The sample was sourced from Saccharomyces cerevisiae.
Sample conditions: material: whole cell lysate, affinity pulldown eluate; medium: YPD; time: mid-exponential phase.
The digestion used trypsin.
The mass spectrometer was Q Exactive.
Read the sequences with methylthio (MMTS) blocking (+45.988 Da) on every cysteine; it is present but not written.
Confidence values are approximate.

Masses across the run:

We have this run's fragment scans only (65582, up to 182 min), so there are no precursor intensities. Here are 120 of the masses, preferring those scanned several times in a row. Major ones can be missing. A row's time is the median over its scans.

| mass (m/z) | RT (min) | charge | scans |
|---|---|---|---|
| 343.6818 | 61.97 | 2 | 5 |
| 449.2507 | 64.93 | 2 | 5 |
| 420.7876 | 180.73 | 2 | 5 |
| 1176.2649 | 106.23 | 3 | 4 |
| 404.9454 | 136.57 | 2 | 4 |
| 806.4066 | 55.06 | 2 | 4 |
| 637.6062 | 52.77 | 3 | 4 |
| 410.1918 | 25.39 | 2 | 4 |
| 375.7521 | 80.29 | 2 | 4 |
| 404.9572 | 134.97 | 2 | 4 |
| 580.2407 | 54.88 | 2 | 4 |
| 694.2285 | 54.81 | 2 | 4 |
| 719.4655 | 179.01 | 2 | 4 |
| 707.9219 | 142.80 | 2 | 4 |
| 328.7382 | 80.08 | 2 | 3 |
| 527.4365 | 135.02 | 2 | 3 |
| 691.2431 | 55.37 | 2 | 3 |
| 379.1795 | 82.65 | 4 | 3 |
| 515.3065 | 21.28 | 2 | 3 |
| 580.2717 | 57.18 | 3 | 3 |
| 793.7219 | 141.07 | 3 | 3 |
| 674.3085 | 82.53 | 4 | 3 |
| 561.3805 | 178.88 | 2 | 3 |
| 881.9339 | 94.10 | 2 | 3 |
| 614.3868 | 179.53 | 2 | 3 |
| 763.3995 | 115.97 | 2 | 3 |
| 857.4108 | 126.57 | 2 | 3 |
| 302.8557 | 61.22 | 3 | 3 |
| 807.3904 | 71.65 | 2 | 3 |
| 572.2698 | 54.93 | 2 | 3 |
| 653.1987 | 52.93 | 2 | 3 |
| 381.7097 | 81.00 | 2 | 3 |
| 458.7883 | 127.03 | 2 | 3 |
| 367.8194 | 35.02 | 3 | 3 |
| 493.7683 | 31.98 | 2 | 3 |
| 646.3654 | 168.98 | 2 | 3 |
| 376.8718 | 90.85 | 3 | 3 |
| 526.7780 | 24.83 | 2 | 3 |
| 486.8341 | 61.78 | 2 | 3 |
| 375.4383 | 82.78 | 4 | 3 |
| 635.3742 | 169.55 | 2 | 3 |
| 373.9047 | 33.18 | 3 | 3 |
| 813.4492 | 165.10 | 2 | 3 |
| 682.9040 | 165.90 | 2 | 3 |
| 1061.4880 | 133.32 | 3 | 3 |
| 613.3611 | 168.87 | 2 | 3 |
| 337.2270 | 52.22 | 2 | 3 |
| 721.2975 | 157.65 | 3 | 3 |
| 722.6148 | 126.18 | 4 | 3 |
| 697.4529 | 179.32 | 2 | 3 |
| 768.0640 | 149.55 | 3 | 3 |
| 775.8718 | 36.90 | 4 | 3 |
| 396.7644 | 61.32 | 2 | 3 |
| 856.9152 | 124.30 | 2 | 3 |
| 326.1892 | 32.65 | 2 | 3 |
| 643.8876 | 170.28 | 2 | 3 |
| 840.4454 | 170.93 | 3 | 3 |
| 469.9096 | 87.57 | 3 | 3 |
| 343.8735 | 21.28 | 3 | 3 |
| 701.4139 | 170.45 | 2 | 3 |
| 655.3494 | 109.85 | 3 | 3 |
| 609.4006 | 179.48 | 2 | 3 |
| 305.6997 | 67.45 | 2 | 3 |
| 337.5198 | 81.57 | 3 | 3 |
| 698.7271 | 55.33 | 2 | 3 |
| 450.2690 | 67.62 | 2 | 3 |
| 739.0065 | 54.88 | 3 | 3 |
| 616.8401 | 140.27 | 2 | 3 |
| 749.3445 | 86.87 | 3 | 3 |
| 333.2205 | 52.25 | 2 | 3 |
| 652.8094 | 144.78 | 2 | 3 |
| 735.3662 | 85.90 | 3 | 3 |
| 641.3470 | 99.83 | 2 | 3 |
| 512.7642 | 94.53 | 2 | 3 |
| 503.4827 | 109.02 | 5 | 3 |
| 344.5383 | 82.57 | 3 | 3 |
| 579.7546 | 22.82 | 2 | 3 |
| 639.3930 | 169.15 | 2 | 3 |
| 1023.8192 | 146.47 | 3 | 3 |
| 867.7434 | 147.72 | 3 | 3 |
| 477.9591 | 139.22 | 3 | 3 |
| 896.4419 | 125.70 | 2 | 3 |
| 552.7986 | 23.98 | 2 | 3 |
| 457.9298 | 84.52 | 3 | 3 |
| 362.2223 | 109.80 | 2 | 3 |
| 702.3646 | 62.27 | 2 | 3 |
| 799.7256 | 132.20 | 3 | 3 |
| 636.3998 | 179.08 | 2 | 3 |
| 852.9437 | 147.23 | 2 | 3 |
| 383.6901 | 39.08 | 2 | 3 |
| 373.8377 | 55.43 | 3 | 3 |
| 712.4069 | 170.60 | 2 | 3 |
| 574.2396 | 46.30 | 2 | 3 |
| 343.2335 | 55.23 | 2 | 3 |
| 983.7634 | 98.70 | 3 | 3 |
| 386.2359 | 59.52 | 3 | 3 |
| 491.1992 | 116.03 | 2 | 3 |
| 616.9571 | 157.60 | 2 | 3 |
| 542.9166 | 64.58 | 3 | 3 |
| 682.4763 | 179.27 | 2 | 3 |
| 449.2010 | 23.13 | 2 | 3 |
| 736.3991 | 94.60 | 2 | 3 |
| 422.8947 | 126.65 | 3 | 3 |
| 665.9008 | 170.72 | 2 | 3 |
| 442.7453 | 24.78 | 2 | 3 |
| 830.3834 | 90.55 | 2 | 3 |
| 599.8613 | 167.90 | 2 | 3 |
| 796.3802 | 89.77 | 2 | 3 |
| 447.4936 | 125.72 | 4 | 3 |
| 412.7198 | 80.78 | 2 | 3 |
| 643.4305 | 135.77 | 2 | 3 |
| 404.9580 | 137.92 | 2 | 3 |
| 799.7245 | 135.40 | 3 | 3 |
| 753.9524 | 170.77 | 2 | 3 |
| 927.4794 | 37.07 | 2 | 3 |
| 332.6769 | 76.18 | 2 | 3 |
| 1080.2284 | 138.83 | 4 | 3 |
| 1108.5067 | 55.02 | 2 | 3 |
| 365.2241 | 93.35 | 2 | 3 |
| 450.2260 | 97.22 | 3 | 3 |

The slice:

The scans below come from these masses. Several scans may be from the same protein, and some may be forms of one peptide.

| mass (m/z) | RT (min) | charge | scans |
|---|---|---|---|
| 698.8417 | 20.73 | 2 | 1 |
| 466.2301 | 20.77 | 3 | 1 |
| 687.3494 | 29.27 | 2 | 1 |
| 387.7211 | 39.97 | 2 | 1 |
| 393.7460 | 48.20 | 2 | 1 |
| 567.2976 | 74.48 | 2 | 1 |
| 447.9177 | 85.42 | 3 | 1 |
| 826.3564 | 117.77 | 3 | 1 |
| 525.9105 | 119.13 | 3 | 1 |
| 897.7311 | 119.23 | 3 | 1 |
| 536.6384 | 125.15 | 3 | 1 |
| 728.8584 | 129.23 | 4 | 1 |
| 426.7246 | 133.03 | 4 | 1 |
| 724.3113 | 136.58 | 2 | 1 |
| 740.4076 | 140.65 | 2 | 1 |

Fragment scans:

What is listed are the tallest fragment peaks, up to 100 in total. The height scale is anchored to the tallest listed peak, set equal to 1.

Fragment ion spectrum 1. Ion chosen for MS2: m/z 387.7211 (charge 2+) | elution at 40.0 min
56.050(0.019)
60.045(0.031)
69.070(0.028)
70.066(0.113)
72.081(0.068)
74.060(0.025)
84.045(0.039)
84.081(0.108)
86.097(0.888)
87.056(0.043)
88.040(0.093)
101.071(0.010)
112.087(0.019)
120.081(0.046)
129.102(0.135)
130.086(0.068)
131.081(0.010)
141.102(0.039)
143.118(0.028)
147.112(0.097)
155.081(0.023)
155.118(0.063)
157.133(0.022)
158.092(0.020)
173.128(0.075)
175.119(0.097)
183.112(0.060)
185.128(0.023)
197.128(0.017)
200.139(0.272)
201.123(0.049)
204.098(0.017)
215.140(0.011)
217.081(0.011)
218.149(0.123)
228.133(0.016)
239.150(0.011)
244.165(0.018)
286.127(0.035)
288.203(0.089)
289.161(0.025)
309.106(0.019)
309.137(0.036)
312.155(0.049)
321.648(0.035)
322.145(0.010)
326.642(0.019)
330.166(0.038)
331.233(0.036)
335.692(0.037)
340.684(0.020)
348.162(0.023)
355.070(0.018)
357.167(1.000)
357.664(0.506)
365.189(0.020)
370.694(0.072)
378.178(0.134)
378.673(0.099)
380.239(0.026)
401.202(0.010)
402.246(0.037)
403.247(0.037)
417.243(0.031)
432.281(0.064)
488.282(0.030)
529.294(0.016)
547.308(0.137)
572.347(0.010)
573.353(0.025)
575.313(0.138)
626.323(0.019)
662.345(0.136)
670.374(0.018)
Candidate peptides:
- NIDTIAK - 0.85
Labelled peaks:
Imm-T 74.06
Imm-K-NH3 84.08
Imm-L/I 86.10
a1 87.06
Imm-D 88.04
y1-H2O 129.10
y1-NH3 130.09
y1 147.11
a2 200.14
y2-NH3 201.12
y2 218.15
b2 228.13
int IDT-H2O 312.16
int IDT 330.17
y3 331.23
int DTIA 401.20
y4 432.28
y5-H2O 529.29
y5 547.31

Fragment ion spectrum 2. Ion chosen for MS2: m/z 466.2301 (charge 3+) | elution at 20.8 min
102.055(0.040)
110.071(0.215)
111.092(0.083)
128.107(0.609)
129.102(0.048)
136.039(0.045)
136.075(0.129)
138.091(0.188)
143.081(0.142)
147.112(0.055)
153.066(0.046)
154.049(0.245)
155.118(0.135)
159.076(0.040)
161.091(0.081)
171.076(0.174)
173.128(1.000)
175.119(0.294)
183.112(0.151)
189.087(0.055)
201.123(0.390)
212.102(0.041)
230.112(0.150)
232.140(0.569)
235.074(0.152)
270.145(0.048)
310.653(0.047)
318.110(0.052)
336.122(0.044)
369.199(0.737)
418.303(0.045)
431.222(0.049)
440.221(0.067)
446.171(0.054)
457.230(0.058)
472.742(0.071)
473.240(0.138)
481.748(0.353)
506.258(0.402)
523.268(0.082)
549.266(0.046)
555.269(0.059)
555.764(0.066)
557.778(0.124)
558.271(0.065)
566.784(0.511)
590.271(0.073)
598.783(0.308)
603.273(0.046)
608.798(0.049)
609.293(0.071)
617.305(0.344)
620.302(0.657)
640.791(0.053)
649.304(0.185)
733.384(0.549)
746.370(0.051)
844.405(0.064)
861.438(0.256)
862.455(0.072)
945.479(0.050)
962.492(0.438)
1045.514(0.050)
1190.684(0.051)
Candidate peptides:
- VTSM(ox)TQLNHHGR - 0.99
Labelled peaks:
Imm-H 110.07
int TS-CO 161.09
int TS-H2O 171.08
a2 173.13
y1 175.12
b2-H2O 183.11
int TS 189.09
b2 201.12
int TQ-H2O 212.10
int TQ 230.11
y2 232.14
int SM(ox) 235.07
b3-H2O 270.15
y5++ 310.65
int TSM(ox)-H2O 318.11
int TSM(ox) 336.12
y3 369.20
y7++ 431.22
y8-H2O++ 472.74
y8-NH3++ 473.24
y8++ 481.75
y4 506.26
y9-CH4SO++ 523.27
y9++ 555.27
y10-CH4SO++ 566.78
y10-NH3++ 590.27
y10++ 598.78
y5-NH3 603.27
y11-CH4SO++ 617.31
y5 620.30
y11-NH3++ 640.79
y11++ 649.30
y6 733.38
y7-NH3 844.41
y7 861.44
y8 962.49

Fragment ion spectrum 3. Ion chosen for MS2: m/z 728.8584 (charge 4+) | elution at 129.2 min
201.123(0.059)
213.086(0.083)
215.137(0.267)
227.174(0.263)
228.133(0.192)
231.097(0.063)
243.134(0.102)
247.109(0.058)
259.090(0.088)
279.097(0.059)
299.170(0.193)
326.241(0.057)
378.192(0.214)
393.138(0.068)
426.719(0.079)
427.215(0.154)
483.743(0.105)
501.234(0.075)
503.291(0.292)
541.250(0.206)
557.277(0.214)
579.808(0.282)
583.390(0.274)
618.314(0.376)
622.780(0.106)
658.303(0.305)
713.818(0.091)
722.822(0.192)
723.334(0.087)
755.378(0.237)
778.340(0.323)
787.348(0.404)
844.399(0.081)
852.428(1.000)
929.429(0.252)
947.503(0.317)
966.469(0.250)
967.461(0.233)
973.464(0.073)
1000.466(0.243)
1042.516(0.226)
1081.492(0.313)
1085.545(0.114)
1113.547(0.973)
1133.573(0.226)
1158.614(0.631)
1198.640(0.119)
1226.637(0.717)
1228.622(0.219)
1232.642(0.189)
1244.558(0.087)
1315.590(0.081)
Candidate peptides:
- LNASEREELALIEEAYDNPHDTLNR - 0.99
Labelled peaks:
int TL 215.14
int LI 227.17
b2 228.13
int EE-CO 231.10
int EL 243.13
int EE 259.09
int YD 279.10
b3 299.17
y6++ 378.19
int YDN 393.14
y7++ 426.72
y8++ 483.74
y4 503.29
y9++ 541.25
b10++ 557.28
y5 618.31
y10++ 622.78
y11++ 658.30
y12-H2O++ 713.82
y12++ 722.82
y6 755.38
y13-H2O++ 778.34
y13++ 787.35
y7 852.43
b8 929.43
y8 966.47
b9 1042.52
y9 1081.49
b10 1113.55
a11 1198.64
b11 1226.64
y10 1244.56
y11 1315.59

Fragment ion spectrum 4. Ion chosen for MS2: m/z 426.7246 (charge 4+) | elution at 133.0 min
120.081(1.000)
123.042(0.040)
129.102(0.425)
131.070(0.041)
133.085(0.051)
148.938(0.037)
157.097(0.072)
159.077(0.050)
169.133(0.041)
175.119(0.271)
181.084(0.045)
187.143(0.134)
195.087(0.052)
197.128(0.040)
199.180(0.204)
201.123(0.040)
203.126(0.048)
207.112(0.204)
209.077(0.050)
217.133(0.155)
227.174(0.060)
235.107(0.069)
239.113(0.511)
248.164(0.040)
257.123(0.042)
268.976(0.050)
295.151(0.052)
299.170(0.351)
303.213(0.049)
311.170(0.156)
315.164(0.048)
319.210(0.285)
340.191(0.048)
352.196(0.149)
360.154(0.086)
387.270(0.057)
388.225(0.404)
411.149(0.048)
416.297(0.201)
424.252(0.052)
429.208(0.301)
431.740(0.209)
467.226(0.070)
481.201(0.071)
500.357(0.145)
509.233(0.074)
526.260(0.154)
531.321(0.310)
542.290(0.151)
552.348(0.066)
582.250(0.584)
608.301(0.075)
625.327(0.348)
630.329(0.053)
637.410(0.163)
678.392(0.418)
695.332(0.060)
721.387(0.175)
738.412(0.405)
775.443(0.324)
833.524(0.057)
Candidate peptides:
- THLDDIFSPFDLKR - 0.99
Labelled peaks:
Imm-F 120.08
y1 175.12
int FS-CO 207.11
int FS 235.11
b2 239.11
y2 303.21
b3 352.20
int PFD 360.15
y6++ 388.23
y3 416.30
y7++ 431.74
b4 467.23
int HLDD 481.20
y4 531.32
b5 582.25
y5 678.39
b6 695.33
y6 775.44

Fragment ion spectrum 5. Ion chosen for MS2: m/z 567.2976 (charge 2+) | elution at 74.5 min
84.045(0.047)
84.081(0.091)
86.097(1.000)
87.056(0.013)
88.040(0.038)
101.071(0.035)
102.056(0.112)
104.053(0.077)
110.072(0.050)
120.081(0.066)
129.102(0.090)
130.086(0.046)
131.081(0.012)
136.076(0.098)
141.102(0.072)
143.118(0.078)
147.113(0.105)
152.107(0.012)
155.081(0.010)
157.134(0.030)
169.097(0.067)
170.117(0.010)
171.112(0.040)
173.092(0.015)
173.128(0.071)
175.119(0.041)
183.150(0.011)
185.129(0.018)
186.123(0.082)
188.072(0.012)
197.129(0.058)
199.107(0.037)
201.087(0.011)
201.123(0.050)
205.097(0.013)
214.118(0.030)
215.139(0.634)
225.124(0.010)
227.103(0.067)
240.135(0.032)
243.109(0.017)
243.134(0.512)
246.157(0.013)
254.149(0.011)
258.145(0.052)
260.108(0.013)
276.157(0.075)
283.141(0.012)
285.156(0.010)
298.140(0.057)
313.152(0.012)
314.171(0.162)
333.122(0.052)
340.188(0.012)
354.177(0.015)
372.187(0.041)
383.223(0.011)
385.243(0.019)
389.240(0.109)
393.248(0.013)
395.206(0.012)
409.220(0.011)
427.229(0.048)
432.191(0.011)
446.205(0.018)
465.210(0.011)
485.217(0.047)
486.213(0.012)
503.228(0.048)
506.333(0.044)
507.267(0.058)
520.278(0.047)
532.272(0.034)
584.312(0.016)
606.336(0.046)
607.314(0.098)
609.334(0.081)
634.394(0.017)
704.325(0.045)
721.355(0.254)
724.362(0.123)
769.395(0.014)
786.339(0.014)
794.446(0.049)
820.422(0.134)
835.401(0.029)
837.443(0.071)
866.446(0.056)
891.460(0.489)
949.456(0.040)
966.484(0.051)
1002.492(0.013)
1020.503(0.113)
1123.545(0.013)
Candidate peptides:
- LEAVNSMIEK - 0.99
Labelled peaks:
Imm-E-H2O 84.05
Imm-K-NH3 84.08
Imm-L/I 86.10
Imm-N 87.06
Imm-E 102.06
Imm-M 104.05
y1-H2O 129.10
y1-NH3 130.09
int AV-CO 143.12
y1 147.11
int AV 171.11
int EA-CO 173.09
int VN-CO 186.12
int EA 201.09
int VN 214.12
a2 215.14
b2-H2O 225.12
b2 243.13
y2-H2O 258.15
y2 276.16
int AVN 285.16
b3 314.17
int NSM 333.12
int AVNS 372.19
y3 389.24
int VNSM 432.19
int NSMI 446.21
y4 520.28
y5 607.31
y6-NH3 704.33
y6 721.36
y7 820.42
y8 891.46
y9-H2O 1002.49
y9 1020.50

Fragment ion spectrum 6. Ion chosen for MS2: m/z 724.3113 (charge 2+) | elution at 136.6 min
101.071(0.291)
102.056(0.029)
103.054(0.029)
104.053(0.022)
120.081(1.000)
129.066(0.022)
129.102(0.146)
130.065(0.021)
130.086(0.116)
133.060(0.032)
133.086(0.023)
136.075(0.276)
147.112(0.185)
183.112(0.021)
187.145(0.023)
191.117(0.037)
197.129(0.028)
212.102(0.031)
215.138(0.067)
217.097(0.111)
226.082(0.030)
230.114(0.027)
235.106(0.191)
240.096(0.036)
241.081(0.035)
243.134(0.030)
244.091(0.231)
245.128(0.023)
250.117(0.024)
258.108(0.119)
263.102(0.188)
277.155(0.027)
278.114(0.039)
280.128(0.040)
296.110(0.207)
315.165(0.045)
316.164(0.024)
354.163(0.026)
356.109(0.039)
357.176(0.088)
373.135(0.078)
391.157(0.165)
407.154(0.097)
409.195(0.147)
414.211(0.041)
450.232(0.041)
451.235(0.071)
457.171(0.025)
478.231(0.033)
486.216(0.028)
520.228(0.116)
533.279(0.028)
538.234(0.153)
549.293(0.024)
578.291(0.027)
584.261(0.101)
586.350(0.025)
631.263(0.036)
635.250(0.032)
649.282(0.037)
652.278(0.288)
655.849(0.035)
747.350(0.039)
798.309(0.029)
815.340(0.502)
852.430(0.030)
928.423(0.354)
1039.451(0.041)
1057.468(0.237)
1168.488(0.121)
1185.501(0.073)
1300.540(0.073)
Candidate peptides:
- FDQELYNELCK - 0.90
Labelled peaks:
Imm-Q 101.07
Imm-E 102.06
Imm-F 120.08
y1-H2O 129.10
y1-NH3 130.09
Imm-Y 136.08
y1 147.11
int EL-CO 215.14
int QE-CO 230.11
a2 235.11
int QE-H2O 240.10
int EL 243.13
int DQ 244.09
int YN-CO 250.12
int QE 258.11
b2 263.10
int LY 277.16
int YN 278.11
y2 296.11
int NEL 357.18
int DQE 373.14
b3 391.16
int YNE 407.15
y3 409.20
int DQEL 486.22
y4-H2O 520.23
y4 538.23
y9-H2O++ 584.26
y5-NH3 635.25
y5 652.28
y6-NH3 798.31
y6 815.34
y7 928.42
y8 1057.47
y9-NH3 1168.49
y10 1300.54

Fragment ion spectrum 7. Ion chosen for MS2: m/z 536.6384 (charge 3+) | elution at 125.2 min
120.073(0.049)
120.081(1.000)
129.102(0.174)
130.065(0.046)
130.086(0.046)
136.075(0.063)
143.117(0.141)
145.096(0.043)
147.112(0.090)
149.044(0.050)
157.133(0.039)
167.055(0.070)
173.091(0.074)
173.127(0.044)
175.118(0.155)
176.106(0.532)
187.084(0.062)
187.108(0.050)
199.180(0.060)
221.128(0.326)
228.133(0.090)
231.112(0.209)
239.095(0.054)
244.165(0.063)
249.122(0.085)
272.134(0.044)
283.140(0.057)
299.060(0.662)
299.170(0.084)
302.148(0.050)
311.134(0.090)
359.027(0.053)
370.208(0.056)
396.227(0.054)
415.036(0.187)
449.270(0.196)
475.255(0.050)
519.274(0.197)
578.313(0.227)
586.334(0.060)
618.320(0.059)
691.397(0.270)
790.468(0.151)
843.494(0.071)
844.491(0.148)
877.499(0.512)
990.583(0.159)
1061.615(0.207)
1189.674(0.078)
Candidate peptides:
- FTAVQALSVIESSKK - 0.99
Labelled peaks:
Imm-F 120.08
y1-H2O 129.10
y1-NH3 130.09
int TA-CO 145.10
y1 147.11
int TA 173.09
int SV 187.11
a2 221.13
int VQ 228.13
b2-H2O 231.11
b2 249.12
int AVQ 299.17
b3-H2O 302.15
int AVQA 370.21
y4 449.27
y5 578.31
y11-H2O++ 586.33
b6 618.32
y6 691.40
y7 790.47
y8 877.50
y9 990.58
y10 1061.62
y11 1189.67

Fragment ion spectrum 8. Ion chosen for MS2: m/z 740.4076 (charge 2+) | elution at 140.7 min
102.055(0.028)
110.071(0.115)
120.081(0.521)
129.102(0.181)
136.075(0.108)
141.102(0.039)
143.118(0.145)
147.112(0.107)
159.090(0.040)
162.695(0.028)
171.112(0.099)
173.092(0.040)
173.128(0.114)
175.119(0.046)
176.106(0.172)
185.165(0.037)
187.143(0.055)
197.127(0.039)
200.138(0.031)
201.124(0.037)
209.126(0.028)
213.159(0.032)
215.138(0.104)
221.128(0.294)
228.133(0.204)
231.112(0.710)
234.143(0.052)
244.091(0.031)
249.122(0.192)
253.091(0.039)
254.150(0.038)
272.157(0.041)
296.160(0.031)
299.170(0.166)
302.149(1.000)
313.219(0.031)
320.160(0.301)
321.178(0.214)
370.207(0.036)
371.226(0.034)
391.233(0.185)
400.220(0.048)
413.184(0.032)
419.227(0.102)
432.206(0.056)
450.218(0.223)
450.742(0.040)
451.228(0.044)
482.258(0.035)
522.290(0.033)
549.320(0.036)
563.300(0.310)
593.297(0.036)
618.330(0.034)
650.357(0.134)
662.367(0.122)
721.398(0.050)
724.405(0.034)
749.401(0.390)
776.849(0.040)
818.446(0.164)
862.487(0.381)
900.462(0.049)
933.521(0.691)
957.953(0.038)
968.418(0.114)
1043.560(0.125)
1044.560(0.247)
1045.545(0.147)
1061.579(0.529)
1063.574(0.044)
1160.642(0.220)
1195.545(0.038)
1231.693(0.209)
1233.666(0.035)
Relative to scan 7, this peptide measures about 128.09 Da lighter. Shared peaks include scan 7's b2, b6 and y1. Moved by the same mass: that scan's y4 to 321.18 (y3 here), y5 to 450.22 (y4 here), y6 to 563.30 (y5 here), y7 to 662.37 (y6 here), y8 to 749.40 (y7 here).
Candidate peptides:
- FTAVQALSVIESSK - 0.99
Labelled peaks:
Imm-E 102.06
Imm-F 120.08
y1-H2O 129.10
int AV-CO 143.12
y1 147.11
int AV 171.11
int TA 173.09
int LS-CO 173.13
int VI-CO 185.17
int VQ-CO 200.14
int LS 201.12
int VI 213.16
a2 221.13
int VQ 228.13
b2-H2O 231.11
y2 234.14
b2 249.12
int TAV-H2O 254.15
int TAV 272.16
int AVQ 299.17
b3-H2O 302.15
b3 320.16
y3 321.18
int AVQA 370.21
int ALSV 371.23
a4 391.23
int TAVQ 400.22
b4 419.23
y4-H2O 432.21
y4 450.22
y10-H2O++ 522.29
y5 563.30
b6 618.33
y6 662.37
y7 749.40
b8 818.45
y8 862.49
y9 933.52
y10-H2O 1043.56
y10-NH3 1044.56
y10 1061.58
y11 1160.64
y12 1231.69

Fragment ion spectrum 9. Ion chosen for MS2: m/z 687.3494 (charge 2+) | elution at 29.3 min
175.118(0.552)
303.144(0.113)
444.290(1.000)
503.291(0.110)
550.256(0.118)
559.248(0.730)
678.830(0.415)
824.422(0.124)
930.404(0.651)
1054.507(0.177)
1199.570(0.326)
Candidate peptides:
- YRTEAHGDVVAR - 0.90
Labelled peaks:
y1 175.12
b2-NH3 303.14
y4 444.29
b4 550.26
precursor-NH3++ 678.83
y8 824.42
b8 930.40
y10 1054.51
b11 1199.57

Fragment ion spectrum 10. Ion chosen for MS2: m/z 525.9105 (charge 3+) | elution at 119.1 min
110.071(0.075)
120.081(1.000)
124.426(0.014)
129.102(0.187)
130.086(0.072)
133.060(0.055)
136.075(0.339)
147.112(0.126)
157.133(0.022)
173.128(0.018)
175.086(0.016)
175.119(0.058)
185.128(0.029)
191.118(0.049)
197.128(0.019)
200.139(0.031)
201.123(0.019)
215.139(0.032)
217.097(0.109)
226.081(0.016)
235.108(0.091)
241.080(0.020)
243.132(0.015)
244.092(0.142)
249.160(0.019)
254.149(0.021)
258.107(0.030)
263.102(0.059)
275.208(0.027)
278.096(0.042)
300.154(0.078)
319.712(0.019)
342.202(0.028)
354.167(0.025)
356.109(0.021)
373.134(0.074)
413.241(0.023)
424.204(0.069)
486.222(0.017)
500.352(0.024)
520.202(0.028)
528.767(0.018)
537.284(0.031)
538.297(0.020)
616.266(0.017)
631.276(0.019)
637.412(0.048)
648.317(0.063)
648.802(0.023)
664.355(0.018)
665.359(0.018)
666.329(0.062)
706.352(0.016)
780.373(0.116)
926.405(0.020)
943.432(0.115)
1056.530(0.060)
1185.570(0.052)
Compared with scan 6, this peptide measures about 128.10 Da heavier. Recurring here: scan 6's b2 and y1. Shifted by that mass: that scan's y2 to 424.20 (y3 here), y3 to 537.28 (y4 here), y4 to 666.33 (y5 here), y5 to 780.37 (y6 here), y6 to 943.43 (y7 here).
Candidate peptides:
- FDQELYNELCKK - 0.99
Labelled peaks:
Imm-F 120.08
y1-H2O 129.10
y1-NH3 130.09
Imm-Y 136.08
y1 147.11
int EL-CO 215.14
a2 235.11
int EL 243.13
int DQ 244.09
int QE 258.11
b2 263.10
y2 275.21
int CK 278.10
int DQE 373.13
y3 424.20
int DQEL 486.22
b4 520.20
y8++ 528.77
y4 537.28
b5-NH3 616.27
y5-H2O 648.32
y10-NH3++ 648.80
y5 666.33
y6 780.37
y7-NH3 926.41
y7 943.43
y8 1056.53
y9 1185.57

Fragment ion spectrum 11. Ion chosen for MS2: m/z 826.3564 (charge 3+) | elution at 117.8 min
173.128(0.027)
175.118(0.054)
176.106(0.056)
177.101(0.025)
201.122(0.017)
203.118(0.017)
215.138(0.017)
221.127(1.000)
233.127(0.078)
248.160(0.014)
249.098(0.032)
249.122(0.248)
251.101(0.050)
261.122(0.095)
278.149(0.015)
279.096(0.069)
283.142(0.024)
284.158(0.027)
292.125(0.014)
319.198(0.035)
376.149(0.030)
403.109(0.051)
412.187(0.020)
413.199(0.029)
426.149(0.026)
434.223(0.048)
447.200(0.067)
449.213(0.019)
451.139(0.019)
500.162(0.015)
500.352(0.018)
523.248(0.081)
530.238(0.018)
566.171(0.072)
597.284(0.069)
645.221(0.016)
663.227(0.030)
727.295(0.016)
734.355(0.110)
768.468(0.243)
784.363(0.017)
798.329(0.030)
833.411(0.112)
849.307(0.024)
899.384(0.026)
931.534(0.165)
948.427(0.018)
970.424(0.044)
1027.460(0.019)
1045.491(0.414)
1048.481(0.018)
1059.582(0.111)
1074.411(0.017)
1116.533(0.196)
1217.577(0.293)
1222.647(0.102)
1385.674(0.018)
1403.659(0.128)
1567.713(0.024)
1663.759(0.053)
Candidate peptides:
- TFYDGDDPYWTAPDVHYDATK - 0.99
Labelled peaks:
a2 221.13
int PY-CO 233.13
y2 248.16
b2 249.12
int YD-CO 251.10
int PY 261.12
int YD 279.10
y3 319.20
int DPY 376.15
int DGDD 403.11
b3 412.19
y4 434.22
int PYW 447.20
int PDVH 449.21
y9++ 523.25
y5 597.28
y6 734.36
y7 833.41
y8 948.43
y9 1045.49
b9 1074.41
y10 1116.53
y11 1217.58
y12 1403.66
y14 1663.76

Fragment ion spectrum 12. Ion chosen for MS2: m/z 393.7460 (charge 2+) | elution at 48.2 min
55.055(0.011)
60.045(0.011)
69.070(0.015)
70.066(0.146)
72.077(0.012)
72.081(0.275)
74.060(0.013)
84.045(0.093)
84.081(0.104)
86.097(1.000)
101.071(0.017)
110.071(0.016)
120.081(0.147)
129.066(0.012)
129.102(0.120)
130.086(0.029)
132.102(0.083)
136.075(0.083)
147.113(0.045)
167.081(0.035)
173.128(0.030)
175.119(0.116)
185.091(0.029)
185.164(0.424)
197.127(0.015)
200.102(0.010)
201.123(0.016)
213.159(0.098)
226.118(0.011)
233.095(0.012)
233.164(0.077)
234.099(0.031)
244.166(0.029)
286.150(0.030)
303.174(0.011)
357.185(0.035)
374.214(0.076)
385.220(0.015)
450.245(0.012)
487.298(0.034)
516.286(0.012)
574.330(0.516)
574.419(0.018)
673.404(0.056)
Candidate peptides:
- LVSIAQR - 0.99
Labelled peaks:
Imm-S 60.05
Imm-V 72.08
Imm-Q-NH3 84.05
Imm-L/I 86.10
Imm-Q 101.07
int SI-CO 173.13
y1 175.12
a2 185.16
int AQ 200.10
int SI 201.12
b2 213.16
y2-NH3 286.15
y2 303.17
y3-NH3 357.19
y3 374.21
y4 487.30
y5 574.33
y6 673.40

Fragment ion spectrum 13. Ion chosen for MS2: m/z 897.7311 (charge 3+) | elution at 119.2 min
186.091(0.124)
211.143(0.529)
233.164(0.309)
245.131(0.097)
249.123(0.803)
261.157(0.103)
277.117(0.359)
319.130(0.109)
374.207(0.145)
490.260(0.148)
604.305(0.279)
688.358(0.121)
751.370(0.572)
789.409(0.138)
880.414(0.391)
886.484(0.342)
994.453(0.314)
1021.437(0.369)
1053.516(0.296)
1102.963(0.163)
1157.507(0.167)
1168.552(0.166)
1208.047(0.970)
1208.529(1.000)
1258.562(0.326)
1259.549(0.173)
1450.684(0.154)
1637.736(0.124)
Candidate peptides:
- FEPLYPREEEEDYNEFNSIDR - 0.90
Labelled peaks:
int PL 211.14
a2 249.12
b2 277.12
int PLY 374.21
y4 490.26
y5 604.31
y6 751.37
y7 880.41
y8 994.45
y16++ 1021.44
y17++ 1102.96
y9 1157.51
y19++ 1208.05

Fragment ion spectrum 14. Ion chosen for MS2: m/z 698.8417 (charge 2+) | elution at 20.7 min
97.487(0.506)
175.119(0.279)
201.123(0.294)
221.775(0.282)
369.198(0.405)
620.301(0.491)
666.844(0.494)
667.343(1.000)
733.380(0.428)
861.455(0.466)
The same neutral mass as scan 2, in a different charge state and at about the same time. The peaks in common include that scan's b2, y1, y3, y5, y6 and y7.
Candidate peptides:
- VTSM(ox)TQLNHHGR - 0.99
Labelled peaks:
y1 175.12
b2 201.12
y3 369.20
y5 620.30
precursor-CH4SO++ 666.84
y6 733.38
y7 861.46

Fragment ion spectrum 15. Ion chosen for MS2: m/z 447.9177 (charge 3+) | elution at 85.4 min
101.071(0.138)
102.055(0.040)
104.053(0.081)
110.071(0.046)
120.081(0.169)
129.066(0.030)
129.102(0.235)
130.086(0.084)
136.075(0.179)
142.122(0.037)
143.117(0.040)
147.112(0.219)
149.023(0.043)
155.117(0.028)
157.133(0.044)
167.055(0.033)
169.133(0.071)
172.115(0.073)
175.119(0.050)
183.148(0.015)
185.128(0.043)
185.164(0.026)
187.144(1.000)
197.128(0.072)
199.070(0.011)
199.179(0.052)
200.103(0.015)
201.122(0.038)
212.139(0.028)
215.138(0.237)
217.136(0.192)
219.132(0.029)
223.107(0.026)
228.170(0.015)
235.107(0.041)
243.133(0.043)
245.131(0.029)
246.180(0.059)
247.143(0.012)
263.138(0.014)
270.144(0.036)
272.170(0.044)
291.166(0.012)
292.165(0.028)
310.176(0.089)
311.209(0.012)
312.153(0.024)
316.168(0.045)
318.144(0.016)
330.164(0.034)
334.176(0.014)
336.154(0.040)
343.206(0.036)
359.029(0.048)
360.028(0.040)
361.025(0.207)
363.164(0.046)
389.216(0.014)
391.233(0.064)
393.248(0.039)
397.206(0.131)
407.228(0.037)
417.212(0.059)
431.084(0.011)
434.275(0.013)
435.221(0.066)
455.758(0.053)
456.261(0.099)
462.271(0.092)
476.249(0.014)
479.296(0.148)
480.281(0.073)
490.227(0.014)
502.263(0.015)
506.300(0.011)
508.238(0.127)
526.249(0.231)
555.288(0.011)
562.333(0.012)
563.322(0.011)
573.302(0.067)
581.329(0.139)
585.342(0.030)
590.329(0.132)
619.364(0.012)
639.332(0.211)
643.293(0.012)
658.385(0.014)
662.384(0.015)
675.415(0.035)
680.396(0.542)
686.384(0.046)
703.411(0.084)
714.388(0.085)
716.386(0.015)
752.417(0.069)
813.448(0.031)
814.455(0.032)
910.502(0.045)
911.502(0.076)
Candidate peptides:
- KVYAQLLESYK - 0.99
Labelled peaks:
Imm-Q 101.07
Imm-E 102.06
y1-H2O 129.10
y1-NH3 130.09
Imm-Y 136.08
y1 147.11
b2 228.17
y2-H2O 292.17
y2 310.18
int LES-H2O 312.15
int LES 330.16
int VYA 334.18
b6-H2O++ 343.21
int YAQ 363.16
b3 391.23
y3 397.21
a4 434.28
b4 462.27
int YAQL 476.25
y4-H2O 508.24
y4 526.25
a5 562.33
b5-NH3 573.30
b5 590.33
y5 639.33
a6 675.42
b6-NH3 686.38
b6 703.41
y6 752.42

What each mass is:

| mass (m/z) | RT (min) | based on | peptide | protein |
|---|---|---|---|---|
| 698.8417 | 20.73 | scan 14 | VTSM(ox)TQLNHHGR | KRE6 |
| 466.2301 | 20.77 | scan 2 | VTSM(ox)TQLNHHGR | KRE6 |
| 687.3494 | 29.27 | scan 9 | YRTEAHGDVVAR | KRE33 |
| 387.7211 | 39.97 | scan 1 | NIDTIAK | KRE33 |
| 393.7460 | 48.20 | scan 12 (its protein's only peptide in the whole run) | LVSIAQR | RAD51 (rests on one peptide) |
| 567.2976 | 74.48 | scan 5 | LEAVNSMIEK | RPN7 |
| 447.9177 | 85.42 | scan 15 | KVYAQLLESYK | RPN7 |
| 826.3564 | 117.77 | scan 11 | TFYDGDDPYWTAPDVHYDATK | KRE6 |
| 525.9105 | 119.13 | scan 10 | FDQELYNELCKK | RPN7 |
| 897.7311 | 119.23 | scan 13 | FEPLYPREEEEDYNEFNSIDR | PRP8 |
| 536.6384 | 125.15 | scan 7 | FTAVQALSVIESSKK | KRE33 |
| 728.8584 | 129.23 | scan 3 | LNASEREELALIEEAYDNPHDTLNR | PRP8 |
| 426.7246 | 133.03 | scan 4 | THLDDIFSPFDLKR | KRE33 |
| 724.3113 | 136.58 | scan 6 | FDQELYNELCK | RPN7 |
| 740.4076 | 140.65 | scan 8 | FTAVQALSVIESSK | KRE33 |

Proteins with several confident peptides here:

- Scans 1, 4, 7, 8 and 9: 5 peptides of RNA cytidine acetyltransferase (KRE33, P53914). These scans cover residues 172-183, 796-810, 828-841 and 894-900 of its 1056 residues.
- Scans 2, 11 and 14: 2 peptides of Beta-glucan synthesis-associated protein KRE6 (KRE6, P32486). These scans cover residues 162-173 and 340-360 of its 720 residues.
- Scans 3 and 13: 2 peptides of Pre-mRNA-splicing factor 8 (PRP8, P33334). These scans cover residues 352-372 and 929-953 of its 2413 residues.
- Scans 5, 6, 10 and 15: 4 peptides of 26S proteasome regulatory subunit RPN7 (RPN7, Q06103). These scans cover residues 94-105, 191-200 and 336-346 of its 429 residues.